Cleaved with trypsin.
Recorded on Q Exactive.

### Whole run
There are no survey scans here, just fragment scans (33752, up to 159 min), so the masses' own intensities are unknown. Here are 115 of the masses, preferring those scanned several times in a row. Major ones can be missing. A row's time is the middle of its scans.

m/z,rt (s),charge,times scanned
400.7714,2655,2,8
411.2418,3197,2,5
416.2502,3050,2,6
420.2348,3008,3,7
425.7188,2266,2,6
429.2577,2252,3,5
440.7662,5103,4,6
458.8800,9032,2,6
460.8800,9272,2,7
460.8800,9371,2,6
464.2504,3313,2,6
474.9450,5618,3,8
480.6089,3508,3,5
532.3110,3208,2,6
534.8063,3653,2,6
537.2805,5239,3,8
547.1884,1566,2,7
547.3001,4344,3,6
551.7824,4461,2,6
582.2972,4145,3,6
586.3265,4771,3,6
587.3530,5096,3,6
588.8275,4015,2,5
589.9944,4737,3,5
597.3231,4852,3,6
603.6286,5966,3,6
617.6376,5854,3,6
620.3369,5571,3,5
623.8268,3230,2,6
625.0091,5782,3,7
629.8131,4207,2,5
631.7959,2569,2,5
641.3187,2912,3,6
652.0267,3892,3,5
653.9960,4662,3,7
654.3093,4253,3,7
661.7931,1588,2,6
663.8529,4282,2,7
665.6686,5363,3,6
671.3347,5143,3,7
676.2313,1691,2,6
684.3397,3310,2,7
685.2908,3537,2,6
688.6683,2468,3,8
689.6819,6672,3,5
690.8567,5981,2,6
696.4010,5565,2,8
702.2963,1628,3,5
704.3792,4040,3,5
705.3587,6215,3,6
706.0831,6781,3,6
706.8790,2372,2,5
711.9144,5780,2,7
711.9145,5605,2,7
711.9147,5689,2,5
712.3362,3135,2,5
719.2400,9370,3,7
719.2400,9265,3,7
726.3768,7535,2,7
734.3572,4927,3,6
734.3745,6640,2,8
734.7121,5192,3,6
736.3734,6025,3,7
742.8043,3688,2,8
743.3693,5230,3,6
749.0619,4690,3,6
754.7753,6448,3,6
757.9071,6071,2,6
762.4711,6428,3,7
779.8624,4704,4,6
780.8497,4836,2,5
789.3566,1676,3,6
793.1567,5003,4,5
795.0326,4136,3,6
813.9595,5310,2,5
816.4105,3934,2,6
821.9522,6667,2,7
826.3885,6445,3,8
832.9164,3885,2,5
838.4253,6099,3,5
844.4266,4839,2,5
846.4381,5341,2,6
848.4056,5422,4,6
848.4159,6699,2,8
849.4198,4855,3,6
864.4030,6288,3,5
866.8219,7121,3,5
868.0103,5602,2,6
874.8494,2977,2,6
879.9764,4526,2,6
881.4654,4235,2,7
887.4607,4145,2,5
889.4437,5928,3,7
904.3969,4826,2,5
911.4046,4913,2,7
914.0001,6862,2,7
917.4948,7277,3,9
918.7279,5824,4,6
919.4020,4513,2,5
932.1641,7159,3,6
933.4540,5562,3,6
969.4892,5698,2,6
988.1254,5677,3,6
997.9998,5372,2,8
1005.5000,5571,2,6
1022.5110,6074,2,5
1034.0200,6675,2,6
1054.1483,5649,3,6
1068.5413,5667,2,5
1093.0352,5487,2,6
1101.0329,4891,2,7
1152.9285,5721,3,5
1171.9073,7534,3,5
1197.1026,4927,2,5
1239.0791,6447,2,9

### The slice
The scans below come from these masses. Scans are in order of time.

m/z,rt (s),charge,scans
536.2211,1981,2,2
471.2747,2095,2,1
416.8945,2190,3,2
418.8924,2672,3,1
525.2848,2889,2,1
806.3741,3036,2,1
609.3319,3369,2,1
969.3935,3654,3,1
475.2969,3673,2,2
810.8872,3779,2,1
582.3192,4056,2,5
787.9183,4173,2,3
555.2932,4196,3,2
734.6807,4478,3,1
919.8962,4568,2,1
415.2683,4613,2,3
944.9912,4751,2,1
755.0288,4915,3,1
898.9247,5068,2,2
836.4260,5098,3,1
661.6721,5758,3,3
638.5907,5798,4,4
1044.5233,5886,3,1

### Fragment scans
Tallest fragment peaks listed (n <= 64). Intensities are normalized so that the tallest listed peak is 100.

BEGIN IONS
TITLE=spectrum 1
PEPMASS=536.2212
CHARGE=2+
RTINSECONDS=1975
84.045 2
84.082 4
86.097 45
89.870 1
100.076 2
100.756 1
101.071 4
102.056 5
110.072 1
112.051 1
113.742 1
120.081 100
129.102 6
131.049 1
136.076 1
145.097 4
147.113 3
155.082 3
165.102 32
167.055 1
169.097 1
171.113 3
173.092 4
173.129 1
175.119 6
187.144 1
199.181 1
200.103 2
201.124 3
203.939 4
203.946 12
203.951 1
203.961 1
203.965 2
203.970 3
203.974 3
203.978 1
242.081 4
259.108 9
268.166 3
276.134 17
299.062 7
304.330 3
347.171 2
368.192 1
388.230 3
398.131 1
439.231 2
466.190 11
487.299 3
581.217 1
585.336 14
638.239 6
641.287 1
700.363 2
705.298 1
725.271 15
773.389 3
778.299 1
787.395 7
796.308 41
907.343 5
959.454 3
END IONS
Leading candidate: FQASGDC(cam)MR
Certainty: 0.99
Explained peaks:
175.119 → y1
466.190 → y3
581.217 → y4
638.239 → y5
725.271 → y6
796.308 → y7
276.134 → b2
347.171 → b3
778.299 → y7-H2O
907.343 → y8-NH3
259.108 → b2-NH3
200.103 → int QA
84.045 → immonium Q-NH3
101.071 → immonium Q
120.081 → immonium F

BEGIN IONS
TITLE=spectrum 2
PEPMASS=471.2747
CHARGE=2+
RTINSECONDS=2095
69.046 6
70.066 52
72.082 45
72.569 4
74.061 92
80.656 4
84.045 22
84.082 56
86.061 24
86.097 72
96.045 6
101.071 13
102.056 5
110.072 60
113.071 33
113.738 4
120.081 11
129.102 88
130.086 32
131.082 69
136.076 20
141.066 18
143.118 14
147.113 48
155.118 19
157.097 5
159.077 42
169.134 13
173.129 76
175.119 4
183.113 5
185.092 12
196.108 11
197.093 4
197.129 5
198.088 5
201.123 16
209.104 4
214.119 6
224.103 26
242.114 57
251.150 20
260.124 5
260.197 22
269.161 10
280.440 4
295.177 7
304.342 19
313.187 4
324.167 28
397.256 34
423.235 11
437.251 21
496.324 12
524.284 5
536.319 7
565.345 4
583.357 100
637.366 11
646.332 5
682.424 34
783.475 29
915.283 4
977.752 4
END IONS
Leading candidate: GTTVSVHLK
Certainty: 0.99
Explained peaks:
147.113 → y1
260.197 → y2
397.256 → y3
496.324 → y4
583.357 → y5
682.424 → y6
783.475 → y7
159.077 → b2
260.124 → b3
129.102 → y1-H2O
130.086 → y1-NH3
565.345 → y5-H2O
141.066 → b2-H2O
242.114 → b3-H2O
131.082 → a2
173.129 → int TV-CO
183.113 → int TV-H2O
201.123 → int TV
251.150 → int HL
324.167 → int SVH
423.235 → int VSVH
437.251 → int SVHL
72.082 → immonium V
74.061 → immonium T
84.082 → immonium K-NH3
86.097 → immonium L/I
110.072 → immonium H

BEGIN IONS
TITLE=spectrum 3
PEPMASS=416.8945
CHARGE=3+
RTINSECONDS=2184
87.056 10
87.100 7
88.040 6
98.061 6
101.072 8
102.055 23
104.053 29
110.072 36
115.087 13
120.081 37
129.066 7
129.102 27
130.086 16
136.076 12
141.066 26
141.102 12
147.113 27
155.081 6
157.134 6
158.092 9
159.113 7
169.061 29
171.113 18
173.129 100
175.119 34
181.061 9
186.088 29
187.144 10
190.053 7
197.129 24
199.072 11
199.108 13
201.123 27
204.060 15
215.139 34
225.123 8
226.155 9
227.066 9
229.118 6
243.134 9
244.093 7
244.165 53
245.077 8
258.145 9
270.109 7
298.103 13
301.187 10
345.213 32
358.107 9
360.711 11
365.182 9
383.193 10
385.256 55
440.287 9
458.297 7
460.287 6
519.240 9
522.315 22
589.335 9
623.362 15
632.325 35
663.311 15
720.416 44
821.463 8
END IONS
Leading candidate: ANELTPTHPIR
Certainty: 0.99
Explained peaks:
175.119 → y1
385.256 → y3
522.315 → y4
623.362 → y5
720.416 → y6
360.711 → y6++
821.463 → y7
186.088 → b2
169.061 → b2-NH3
298.103 → b3-NH3
158.092 → a2
87.056 → immonium N
102.055 → immonium E
110.072 → immonium H

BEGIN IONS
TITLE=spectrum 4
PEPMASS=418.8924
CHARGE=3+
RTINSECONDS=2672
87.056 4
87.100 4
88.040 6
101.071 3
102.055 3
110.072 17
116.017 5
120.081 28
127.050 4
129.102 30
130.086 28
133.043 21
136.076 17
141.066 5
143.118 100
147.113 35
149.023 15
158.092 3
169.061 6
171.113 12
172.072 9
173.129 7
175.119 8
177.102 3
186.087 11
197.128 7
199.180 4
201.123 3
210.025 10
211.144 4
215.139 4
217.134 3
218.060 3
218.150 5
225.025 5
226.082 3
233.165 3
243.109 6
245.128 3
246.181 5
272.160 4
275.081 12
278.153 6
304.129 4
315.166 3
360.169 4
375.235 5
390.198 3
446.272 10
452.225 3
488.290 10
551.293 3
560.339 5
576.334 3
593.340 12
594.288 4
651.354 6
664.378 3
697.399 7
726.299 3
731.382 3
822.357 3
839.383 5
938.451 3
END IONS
Leading candidate: GLC(cam)GGIHSNLVK
Certainty: 0.85
Alternatives: another sequence or form (0.15)
Explained peaks:
147.113 → y1
246.181 → y2
560.339 → y5
697.399 → y6
171.113 → b2
129.102 → y1-H2O
130.086 → y1-NH3
272.160 → y5-NH3++
143.118 → a2
275.081 → int C(cam)GG
315.166 → int SNL
452.225 → int IHSN
87.056 → immonium N
110.072 → immonium H
133.043 → immonium C(cam)

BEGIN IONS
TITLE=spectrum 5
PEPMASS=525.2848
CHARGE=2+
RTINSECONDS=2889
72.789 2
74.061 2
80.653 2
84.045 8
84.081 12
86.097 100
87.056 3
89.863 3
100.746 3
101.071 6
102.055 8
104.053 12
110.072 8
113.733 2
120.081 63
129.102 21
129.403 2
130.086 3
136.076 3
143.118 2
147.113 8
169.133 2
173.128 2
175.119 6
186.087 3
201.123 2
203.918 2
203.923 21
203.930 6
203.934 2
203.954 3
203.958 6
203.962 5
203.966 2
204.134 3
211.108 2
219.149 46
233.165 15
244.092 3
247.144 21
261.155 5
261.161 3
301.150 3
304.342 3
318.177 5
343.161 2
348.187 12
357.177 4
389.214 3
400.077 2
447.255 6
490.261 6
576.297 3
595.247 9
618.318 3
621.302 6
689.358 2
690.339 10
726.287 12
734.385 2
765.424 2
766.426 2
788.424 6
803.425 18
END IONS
Leading candidate: VFLNEVSNK
Certainty: 0.99
Explained peaks:
147.113 → y1
261.155 → y2
348.187 → y3
447.255 → y4
576.297 → y5
690.339 → y6
803.425 → y7
247.144 → b2
129.102 → y1-H2O
130.086 → y1-NH3
219.149 → a2
233.165 → int FL-CO
244.092 → int NE
261.161 → int FL
301.150 → int VSN
343.161 → int NEV
357.177 → int LNE
84.045 → immonium E-H2O
84.081 → immonium K-NH3
86.097 → immonium L/I
87.056 → immonium N
102.055 → immonium E
120.081 → immonium F

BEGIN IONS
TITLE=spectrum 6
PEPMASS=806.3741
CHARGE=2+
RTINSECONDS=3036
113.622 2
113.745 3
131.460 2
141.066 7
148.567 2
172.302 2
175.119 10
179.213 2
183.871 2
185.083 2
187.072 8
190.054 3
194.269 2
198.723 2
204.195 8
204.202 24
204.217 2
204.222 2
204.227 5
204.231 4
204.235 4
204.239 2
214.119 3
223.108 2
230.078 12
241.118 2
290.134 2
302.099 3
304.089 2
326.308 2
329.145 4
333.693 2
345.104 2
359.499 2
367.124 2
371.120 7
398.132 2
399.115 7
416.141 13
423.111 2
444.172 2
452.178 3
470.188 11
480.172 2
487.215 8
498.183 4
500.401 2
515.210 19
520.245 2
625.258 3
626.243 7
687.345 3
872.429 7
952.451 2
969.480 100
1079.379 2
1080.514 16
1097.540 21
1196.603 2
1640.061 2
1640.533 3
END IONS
Leading candidate: ADDNVQPGQTFTYR
Certainty: 0.99
Explained peaks:
175.119 → y1
687.345 → y5
872.429 → y7
969.480 → y8
1097.540 → y9
1196.603 → y10
187.072 → b2
302.099 → b3
416.141 → b4
515.210 → b5
952.451 → y8-NH3
1080.514 → y9-NH3
398.132 → b4-H2O
399.115 → b4-NH3
498.183 → b5-NH3
625.258 → b6-H2O
626.243 → b6-NH3
487.215 → a5
214.119 → int NV
230.078 → int DN
329.145 → int DNV
345.104 → int DDN
444.172 → int DDNV

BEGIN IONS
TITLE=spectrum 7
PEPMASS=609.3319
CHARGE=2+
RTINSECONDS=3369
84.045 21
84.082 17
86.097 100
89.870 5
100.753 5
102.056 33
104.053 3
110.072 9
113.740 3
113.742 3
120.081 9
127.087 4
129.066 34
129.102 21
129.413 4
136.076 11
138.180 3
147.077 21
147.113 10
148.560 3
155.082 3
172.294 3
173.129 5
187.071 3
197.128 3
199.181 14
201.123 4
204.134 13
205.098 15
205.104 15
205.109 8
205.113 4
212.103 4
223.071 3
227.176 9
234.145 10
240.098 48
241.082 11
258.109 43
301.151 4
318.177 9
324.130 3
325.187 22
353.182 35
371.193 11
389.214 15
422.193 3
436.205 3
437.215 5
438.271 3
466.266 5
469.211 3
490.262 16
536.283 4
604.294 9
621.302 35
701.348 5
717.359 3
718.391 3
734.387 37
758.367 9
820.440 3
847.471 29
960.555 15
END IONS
Leading candidate: EQIIIMTANGK
Certainty: 0.99
Explained peaks:
147.113 → y1
204.134 → y2
318.177 → y3
389.214 → y4
490.262 → y5
621.302 → y6
734.387 → y7
847.471 → y8
960.555 → y9
258.109 → b2
371.193 → b3
129.102 → y1-H2O
301.151 → y3-NH3
717.359 → y7-NH3
240.098 → b2-H2O
241.082 → b2-NH3
353.182 → b3-H2O
466.266 → b4-H2O
102.056 → a1
199.181 → int II-CO
227.176 → int II
84.045 → immonium E-H2O
84.082 → immonium K-NH3
86.097 → immonium L/I
104.053 → immonium M

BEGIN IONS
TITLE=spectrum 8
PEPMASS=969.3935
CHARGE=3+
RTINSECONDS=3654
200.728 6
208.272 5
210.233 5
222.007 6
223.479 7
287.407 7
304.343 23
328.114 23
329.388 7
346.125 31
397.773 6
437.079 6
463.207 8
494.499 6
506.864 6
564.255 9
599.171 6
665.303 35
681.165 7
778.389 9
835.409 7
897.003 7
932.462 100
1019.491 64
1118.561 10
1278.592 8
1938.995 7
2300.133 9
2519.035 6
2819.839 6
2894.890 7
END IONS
Leading candidate: ESEIC(cam)C(cam)FNGC(cam)QNEC(cam)VSPGLTTC(cam)QR
Certainty: 0.90
Explained peaks:
463.207 → y3
564.255 → y4
665.303 → y5
778.389 → y6
835.409 → y7
932.462 → y8
1019.491 → y9
1118.561 → y10
1278.592 → y11
346.125 → b3
328.114 → b3-H2O

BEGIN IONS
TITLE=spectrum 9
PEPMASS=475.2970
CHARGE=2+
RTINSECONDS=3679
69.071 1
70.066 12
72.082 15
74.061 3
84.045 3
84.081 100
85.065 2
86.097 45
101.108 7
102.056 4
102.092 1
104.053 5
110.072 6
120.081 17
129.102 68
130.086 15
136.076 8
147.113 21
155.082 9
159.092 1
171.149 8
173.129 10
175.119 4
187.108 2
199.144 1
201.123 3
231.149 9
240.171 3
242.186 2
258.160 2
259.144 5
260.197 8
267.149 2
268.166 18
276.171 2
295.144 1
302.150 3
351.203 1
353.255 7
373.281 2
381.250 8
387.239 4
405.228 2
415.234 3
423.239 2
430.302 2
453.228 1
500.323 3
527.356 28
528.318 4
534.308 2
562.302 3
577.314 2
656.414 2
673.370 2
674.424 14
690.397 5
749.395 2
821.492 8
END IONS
Leading candidate: KFFPGLIK
Certainty: 0.99
Explained peaks:
147.113 → y1
260.197 → y2
373.281 → y3
430.302 → y4
527.356 → y5
674.424 → y6
821.492 → y7
276.171 → b2
423.239 → b3
577.314 → b5
690.397 → b6
129.102 → y1-H2O
130.086 → y1-NH3
242.186 → y2-H2O
258.160 → b2-H2O
259.144 → b2-NH3
405.228 → b3-H2O
673.370 → b6-NH3
101.108 → a1
268.166 → int PGL
302.150 → int FPG
381.250 → int PGLI
415.234 → int FPGL
70.066 → immonium P
84.081 → immonium K-NH3
86.097 → immonium L/I
120.081 → immonium F

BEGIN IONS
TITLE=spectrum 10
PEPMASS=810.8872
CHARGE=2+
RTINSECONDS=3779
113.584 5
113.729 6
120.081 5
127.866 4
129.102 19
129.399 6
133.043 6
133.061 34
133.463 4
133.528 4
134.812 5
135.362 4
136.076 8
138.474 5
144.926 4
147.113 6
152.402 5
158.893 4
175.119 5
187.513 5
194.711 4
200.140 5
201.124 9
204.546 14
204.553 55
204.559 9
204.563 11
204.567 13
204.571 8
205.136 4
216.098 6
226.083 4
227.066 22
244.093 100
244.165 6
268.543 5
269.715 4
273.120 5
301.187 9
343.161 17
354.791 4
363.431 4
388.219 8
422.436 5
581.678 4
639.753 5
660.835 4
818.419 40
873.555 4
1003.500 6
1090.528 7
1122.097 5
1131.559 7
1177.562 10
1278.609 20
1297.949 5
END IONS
Leading candidate: DQVTSSGQPFWSGPK
Certainty: 0.99
Explained peaks:
147.113 → y1
244.165 → y2
301.187 → y3
388.219 → y4
818.419 → y7
1003.500 → y9
1090.528 → y10
1177.562 → y11
1278.609 → y12
244.093 → b2
343.161 → b3
129.102 → y1-H2O
226.083 → b2-H2O
227.066 → b2-NH3
216.098 → a2
201.124 → int VT
273.120 → int SGQ
120.081 → immonium F

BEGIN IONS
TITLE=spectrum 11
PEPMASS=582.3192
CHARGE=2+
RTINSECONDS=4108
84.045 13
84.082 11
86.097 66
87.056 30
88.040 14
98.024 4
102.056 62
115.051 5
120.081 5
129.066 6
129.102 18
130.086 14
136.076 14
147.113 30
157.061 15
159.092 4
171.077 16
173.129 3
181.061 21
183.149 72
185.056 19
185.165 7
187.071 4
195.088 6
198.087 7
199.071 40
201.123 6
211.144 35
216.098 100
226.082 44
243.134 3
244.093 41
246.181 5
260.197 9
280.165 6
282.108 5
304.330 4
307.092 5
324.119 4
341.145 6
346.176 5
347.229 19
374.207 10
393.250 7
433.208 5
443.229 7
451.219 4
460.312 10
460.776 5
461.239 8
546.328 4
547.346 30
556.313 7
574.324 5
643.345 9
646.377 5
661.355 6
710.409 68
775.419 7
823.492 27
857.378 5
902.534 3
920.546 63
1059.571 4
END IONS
Leading candidate: not identified

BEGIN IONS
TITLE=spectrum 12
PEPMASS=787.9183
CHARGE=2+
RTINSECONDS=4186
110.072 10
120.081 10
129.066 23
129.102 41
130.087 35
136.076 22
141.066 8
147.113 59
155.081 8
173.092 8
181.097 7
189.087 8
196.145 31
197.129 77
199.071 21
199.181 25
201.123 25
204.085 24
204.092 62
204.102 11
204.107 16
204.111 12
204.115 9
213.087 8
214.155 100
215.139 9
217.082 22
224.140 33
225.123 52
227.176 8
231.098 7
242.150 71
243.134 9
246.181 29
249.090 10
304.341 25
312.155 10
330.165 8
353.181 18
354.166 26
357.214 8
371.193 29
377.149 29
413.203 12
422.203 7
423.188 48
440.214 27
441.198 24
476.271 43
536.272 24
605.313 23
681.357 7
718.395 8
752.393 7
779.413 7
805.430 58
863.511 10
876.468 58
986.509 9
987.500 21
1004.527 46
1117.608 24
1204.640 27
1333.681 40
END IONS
Leading candidate: QLESLQASLETEVK
Certainty: 0.99
Explained peaks:
147.113 → y1
246.181 → y2
476.271 → y4
605.313 → y5
718.395 → y6
805.430 → y7
876.468 → y8
1004.527 → y9
1117.608 → y10
1204.640 → y11
1333.681 → y12
242.150 → b2
371.193 → b3
129.102 → y1-H2O
130.087 → y1-NH3
357.214 → y3-H2O
986.509 → y9-H2O
987.500 → y9-NH3
224.140 → b2-H2O
225.123 → b2-NH3
353.181 → b3-H2O
354.166 → b3-NH3
440.214 → b4-H2O
441.198 → b4-NH3
681.357 → b6-H2O
752.393 → b7-H2O
214.155 → a2
189.087 → int ES-CO
199.071 → int ES-H2O
201.123 → int SL
213.087 → int ET-H2O
215.139 → int LE-CO
217.082 → int ES
231.098 → int ET
243.134 → int LE
312.155 → int LES-H2O
330.165 → int LES

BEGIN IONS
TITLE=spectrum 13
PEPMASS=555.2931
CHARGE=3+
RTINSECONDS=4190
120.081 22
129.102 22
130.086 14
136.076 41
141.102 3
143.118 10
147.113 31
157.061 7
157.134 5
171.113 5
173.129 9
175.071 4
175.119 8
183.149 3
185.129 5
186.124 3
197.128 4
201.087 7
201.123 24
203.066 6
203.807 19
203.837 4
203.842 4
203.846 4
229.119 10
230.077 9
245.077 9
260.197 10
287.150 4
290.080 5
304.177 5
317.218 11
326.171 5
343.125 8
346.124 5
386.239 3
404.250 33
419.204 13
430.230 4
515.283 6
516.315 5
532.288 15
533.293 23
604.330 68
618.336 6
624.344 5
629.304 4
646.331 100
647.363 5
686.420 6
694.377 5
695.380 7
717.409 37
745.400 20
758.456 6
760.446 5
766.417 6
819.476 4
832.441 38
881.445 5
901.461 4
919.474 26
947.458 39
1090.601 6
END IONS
Leading candidate: FRDLNVSDLAESGLK
Certainty: 0.99
Explained peaks:
147.113 → y1
260.197 → y2
317.218 → y3
404.250 → y4
533.293 → y5
604.330 → y6
717.409 → y7
919.474 → y9
304.177 → b2
419.204 → b3
532.288 → b4
646.331 → b5
745.400 → b6
947.458 → b8
129.102 → y1-H2O
130.086 → y1-NH3
386.239 → y4-H2O
515.283 → y5-H2O
901.461 → y9-H2O
287.150 → b2-NH3
629.304 → b5-NH3
618.336 → a5
832.441 → precursor++
143.118 → int GL-CO
157.134 → int LA-CO
171.113 → int GL
175.071 → int SD-CO
185.129 → int LA
201.087 → int AE
201.123 → int DL-CO
203.066 → int SD
229.119 → int DL
120.081 → immonium F

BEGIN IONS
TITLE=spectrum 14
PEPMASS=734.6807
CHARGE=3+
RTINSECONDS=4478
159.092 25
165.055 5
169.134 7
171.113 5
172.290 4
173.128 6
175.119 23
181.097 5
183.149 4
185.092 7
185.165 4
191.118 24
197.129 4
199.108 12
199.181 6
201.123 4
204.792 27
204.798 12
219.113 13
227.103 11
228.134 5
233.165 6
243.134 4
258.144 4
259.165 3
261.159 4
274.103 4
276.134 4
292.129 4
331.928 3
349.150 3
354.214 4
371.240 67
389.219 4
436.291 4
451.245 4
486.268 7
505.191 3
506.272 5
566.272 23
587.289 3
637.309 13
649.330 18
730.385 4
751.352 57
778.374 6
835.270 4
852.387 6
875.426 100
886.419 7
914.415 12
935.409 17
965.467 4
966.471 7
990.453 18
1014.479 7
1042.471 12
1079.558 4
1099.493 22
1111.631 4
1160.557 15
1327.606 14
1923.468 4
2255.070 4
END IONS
Leading candidate: no reliable match

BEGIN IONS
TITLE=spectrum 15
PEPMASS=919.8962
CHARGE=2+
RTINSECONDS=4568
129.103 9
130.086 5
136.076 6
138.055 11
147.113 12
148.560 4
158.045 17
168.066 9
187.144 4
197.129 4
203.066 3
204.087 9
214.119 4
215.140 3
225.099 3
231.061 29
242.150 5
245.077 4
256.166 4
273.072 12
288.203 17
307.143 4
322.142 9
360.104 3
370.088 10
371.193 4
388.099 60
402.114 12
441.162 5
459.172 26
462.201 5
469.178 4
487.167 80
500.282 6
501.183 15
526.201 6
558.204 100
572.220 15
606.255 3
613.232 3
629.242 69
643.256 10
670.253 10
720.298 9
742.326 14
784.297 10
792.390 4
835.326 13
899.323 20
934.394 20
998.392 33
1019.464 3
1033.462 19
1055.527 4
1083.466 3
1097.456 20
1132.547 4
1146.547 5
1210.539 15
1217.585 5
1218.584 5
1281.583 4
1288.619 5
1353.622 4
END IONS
Leading candidate: none found

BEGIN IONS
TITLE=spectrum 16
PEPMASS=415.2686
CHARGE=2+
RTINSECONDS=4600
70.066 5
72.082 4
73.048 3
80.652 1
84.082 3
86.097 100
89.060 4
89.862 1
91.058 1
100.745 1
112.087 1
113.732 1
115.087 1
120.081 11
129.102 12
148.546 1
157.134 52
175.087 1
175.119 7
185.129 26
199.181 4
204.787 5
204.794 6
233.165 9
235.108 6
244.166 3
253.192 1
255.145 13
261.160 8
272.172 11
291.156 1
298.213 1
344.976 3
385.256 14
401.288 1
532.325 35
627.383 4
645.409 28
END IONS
Leading candidate: ALLFLPR
Certainty: 0.95
Explained peaks:
175.119 → y1
272.172 → y2
385.256 → y3
532.325 → y4
645.409 → y5
185.129 → b2
298.213 → b3
255.145 → y2-NH3
157.134 → a2
233.165 → int LF-CO
261.160 → int LF
70.066 → immonium P
86.097 → immonium L/I
112.087 → immonium R-NH3
120.081 → immonium F

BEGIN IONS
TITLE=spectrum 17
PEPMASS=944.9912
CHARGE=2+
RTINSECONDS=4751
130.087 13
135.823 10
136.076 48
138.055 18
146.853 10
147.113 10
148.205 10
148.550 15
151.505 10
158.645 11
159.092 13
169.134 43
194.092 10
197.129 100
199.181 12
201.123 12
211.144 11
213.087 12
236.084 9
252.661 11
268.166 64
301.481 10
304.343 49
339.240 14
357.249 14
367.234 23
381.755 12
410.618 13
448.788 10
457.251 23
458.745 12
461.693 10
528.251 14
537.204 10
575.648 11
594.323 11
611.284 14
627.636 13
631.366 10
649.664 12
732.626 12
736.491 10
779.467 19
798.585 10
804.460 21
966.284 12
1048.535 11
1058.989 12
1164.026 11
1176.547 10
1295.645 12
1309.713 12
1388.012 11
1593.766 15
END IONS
Leading candidate: VPVAMETLDEPLYVNAK
Certainty: 0.85
Alternatives: another sequence or form (0.15)
Explained peaks:
147.113 → y1
594.323 → y5
804.460 → y7
1048.535 → y9
1593.766 → y14
197.129 → b2
367.234 → b4
1295.645 → b12
130.087 → y1-NH3
201.123 → y2-NH3
458.745 → y8-NH3++
169.134 → a2
339.240 → a4
268.166 → int PVA
528.251 → int PVAME
136.076 → immonium Y

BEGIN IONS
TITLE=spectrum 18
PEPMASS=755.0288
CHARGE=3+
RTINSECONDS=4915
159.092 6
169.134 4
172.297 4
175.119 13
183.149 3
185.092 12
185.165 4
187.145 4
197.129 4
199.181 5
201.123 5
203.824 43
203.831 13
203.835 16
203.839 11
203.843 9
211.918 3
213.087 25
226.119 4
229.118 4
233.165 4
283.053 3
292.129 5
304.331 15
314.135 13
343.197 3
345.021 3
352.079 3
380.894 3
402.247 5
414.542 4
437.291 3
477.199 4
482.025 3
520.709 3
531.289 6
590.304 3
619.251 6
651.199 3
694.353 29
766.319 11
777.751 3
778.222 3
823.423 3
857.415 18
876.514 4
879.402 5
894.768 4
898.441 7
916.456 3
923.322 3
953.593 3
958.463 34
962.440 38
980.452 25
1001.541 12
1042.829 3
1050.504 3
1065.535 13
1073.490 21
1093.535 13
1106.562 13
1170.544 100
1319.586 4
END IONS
Leading candidate: ERGM(ox)EFLTIPDTYYENLR
Certainty: 0.99
Explained peaks:
175.119 → y1
402.247 → y3
531.289 → y4
694.353 → y5
857.415 → y6
958.463 → y7
1073.490 → y8
1170.544 → y9
619.251 → b5
766.319 → b6
879.402 → b7
980.452 → b8
1093.535 → b9
916.456 → b8-CH4SO
962.440 → b8-H2O
1065.535 → a9
185.092 → int PD-CO
213.087 → int PD
314.135 → int PDT
477.199 → int PDTY

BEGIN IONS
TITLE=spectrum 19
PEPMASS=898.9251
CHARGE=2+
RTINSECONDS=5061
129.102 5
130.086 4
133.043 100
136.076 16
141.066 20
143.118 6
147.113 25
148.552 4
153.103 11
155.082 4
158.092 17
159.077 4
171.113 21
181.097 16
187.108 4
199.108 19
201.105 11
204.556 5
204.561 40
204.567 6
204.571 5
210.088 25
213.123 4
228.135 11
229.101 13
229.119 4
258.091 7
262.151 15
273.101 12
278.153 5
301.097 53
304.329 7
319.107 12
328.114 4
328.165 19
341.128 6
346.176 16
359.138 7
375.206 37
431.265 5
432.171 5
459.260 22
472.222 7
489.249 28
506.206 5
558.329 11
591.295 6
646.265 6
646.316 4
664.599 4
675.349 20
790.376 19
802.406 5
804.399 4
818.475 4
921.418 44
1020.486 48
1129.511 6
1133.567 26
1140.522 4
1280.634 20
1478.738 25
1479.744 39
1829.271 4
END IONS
Leading candidate: GTC(cam)PTFLVMDSVNPMK
Certainty: 0.99
Explained peaks:
147.113 → y1
278.153 → y2
375.206 → y3
489.249 → y4
675.349 → y6
790.376 → y7
921.418 → y8
1020.486 → y9
1133.567 → y10
1280.634 → y11
1478.738 → y13
159.077 → b2
319.107 → b3
129.102 → y1-H2O
130.086 → y1-NH3
472.222 → y4-NH3
141.066 → b2-H2O
301.097 → b3-H2O
646.265 → b6-H2O
171.113 → int PT-CO
181.097 → int PT-H2O
187.108 → int SV
199.108 → int PT
201.105 → int PM-CO
229.101 → int PM
258.091 → int C(cam)P
328.165 → int PTF-H2O
341.128 → int TC(cam)P-H2O
346.176 → int PTF
359.138 → int TC(cam)P
459.260 → int PTFL
506.206 → int C(cam)PTF
558.329 → int PTFLV
133.043 → immonium C(cam)
1479.744 → y13 isotope

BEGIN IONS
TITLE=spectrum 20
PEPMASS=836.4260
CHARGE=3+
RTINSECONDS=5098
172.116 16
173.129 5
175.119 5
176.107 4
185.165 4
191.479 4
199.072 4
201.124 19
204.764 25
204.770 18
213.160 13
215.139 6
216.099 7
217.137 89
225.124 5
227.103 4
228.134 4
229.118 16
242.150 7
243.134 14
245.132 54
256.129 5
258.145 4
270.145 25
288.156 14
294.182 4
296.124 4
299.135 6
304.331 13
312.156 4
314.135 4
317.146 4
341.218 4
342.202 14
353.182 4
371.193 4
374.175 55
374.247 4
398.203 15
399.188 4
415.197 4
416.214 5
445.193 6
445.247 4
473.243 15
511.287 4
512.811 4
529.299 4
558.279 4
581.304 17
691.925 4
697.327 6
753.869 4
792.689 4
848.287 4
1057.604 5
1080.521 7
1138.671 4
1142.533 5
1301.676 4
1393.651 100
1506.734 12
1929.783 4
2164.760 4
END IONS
Leading candidate: MIEVLQSTVIPTDTFNHGFTTR
Certainty: 0.90
Explained peaks:
175.119 → y1
581.304 → y5
1080.521 → y9
1393.651 → y12
697.327 → y12++
1506.734 → y13
753.869 → y13++
245.132 → b2
374.175 → b3
473.243 → b4
217.137 → a2
445.247 → a4
173.129 → int TV-CO
185.165 → int VL-CO
201.124 → int TV
213.160 → int VL
215.139 → int IE-CO
216.099 → int QS
225.124 → int IE-H2O
229.118 → int EV
242.150 → int LQ
243.134 → int IE
270.145 → int STV-H2O
288.156 → int STV
296.124 → int PTD-H2O
299.135 → int QST-H2O
314.135 → int PTD
317.146 → int QST
341.218 → int VLQ
342.202 → int IEV
416.214 → int QSTV

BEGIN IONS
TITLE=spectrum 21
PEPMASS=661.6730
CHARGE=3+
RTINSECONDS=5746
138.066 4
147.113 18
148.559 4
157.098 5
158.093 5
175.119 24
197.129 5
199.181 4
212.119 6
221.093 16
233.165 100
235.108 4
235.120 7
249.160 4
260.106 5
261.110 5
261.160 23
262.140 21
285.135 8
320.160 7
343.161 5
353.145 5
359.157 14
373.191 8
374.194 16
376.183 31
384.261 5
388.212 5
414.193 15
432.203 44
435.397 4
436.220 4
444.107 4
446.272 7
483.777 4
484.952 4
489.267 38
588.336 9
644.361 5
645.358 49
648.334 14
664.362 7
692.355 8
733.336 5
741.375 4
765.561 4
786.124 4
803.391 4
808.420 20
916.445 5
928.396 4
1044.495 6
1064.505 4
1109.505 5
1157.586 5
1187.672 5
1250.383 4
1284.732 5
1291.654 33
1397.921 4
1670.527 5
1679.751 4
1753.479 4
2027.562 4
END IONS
Leading candidate: FLFFHPDGTLYGVLNDK
Certainty: 0.99
Explained peaks:
147.113 → y1
262.140 → y2
376.183 → y3
489.267 → y4
588.336 → y5
645.358 → y6
808.420 → y7
1291.654 → y12
261.160 → b2
692.355 → b5
359.157 → y3-NH3
1044.495 → b9-H2O
1157.586 → b10-H2O
233.165 → a2
664.362 → a5
157.098 → int GV
221.093 → int YG
235.120 → int HP
285.135 → int FH
320.160 → int YGV
343.161 → int LND
432.203 → int FFH

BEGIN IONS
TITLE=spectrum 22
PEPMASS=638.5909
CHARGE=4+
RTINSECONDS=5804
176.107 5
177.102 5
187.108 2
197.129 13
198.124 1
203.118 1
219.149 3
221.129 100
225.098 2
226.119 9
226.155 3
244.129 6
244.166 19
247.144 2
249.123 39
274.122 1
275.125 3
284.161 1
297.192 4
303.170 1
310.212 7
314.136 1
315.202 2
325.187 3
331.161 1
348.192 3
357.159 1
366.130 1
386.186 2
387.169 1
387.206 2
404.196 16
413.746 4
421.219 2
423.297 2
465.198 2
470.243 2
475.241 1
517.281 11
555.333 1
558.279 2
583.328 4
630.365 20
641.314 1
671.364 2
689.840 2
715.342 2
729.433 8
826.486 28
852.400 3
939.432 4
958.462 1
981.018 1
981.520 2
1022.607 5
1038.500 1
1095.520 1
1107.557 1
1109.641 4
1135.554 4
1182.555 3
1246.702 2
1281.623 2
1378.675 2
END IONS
Leading candidate: TFVGSVSDYVLHHSPVPVIIC(cam)PK
Certainty: 0.99
Explained peaks:
244.166 → y2
404.196 → y3
517.281 → y4
630.365 → y5
729.433 → y6
826.486 → y7
413.746 → y7++
1022.607 → y9
1109.641 → y10
1246.702 → y11
981.018 → y17++
249.123 → b2
348.192 → b3
226.155 → y2-H2O
386.186 → y3-H2O
387.169 → y3-NH3
387.206 → b4-H2O
221.129 → a2
187.108 → int SV
197.129 → int PV
219.149 → int FV-CO
225.098 → int HS
226.119 → int VGS-H2O
244.129 → int VGS
247.144 → int FV
274.122 → int IC(cam)
275.125 → int HH
284.161 → int SPV
310.212 → int PVI
331.161 → int GSVS
366.130 → int SDY
421.219 → int HSPV
423.297 → int PVII
465.198 → int VSDY
475.241 → int LHHS
583.328 → int PVIIC(cam)
981.520 → y17++ isotope

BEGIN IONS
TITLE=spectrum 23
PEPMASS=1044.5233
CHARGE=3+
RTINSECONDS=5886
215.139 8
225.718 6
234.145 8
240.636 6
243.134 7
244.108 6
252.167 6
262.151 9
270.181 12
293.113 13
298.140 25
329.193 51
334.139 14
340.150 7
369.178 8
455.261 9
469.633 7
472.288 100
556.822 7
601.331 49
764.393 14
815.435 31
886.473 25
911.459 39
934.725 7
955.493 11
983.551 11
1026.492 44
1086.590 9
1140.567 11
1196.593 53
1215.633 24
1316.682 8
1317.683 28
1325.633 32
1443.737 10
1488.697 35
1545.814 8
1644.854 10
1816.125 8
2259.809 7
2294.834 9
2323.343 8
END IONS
Leading candidate: RTLSASAQASIEIDSLYEGIDFYEPISR
Certainty: 0.99
Explained peaks:
262.151 → y2
472.288 → y4
601.331 → y5
764.393 → y6
911.459 → y7
1026.492 → y8
1196.593 → y10
1325.633 → y11
1488.697 → y12
815.435 → b8
886.473 → b9
1086.590 → b11
1215.633 → b12
1443.737 → b14
455.261 → y4-NH3
955.493 → b10-H2O
215.139 → int TL
243.134 → int IE
293.113 → int YE

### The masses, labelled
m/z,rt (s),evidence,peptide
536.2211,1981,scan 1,FQASGDC(cam)MR
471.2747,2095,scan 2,GTTVSVHLK
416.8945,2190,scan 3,ANELTPTHPIR
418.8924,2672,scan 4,GLC(cam)GGIHSNLVK
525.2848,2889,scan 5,VFLNEVSNK
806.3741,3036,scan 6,ADDNVQPGQTFTYR
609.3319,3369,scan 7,EQIIIMTANGK
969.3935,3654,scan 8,ESEIC(cam)C(cam)FNGC(cam)QNEC(cam)VSPGLTTC(cam)QR
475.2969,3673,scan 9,KFFPGLIK
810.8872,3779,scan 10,DQVTSSGQPFWSGPK
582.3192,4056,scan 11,unknown
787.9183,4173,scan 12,QLESLQASLETEVK
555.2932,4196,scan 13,FRDLNVSDLAESGLK
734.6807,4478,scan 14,unknown
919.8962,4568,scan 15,unknown
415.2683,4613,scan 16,ALLFLPR
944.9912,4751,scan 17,VPVAMETLDEPLYVNAK
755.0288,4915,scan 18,ERGM(ox)EFLTIPDTYYENLR
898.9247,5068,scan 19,GTC(cam)PTFLVMDSVNPMK
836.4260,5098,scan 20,MIEVLQSTVIPTDTFNHGFTTR
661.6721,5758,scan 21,FLFFHPDGTLYGVLNDK
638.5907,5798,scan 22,TFVGSVSDYVLHHSPVPVIIC(cam)PK
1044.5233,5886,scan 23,RTLSASAQASIEIDSLYEGIDFYEPISR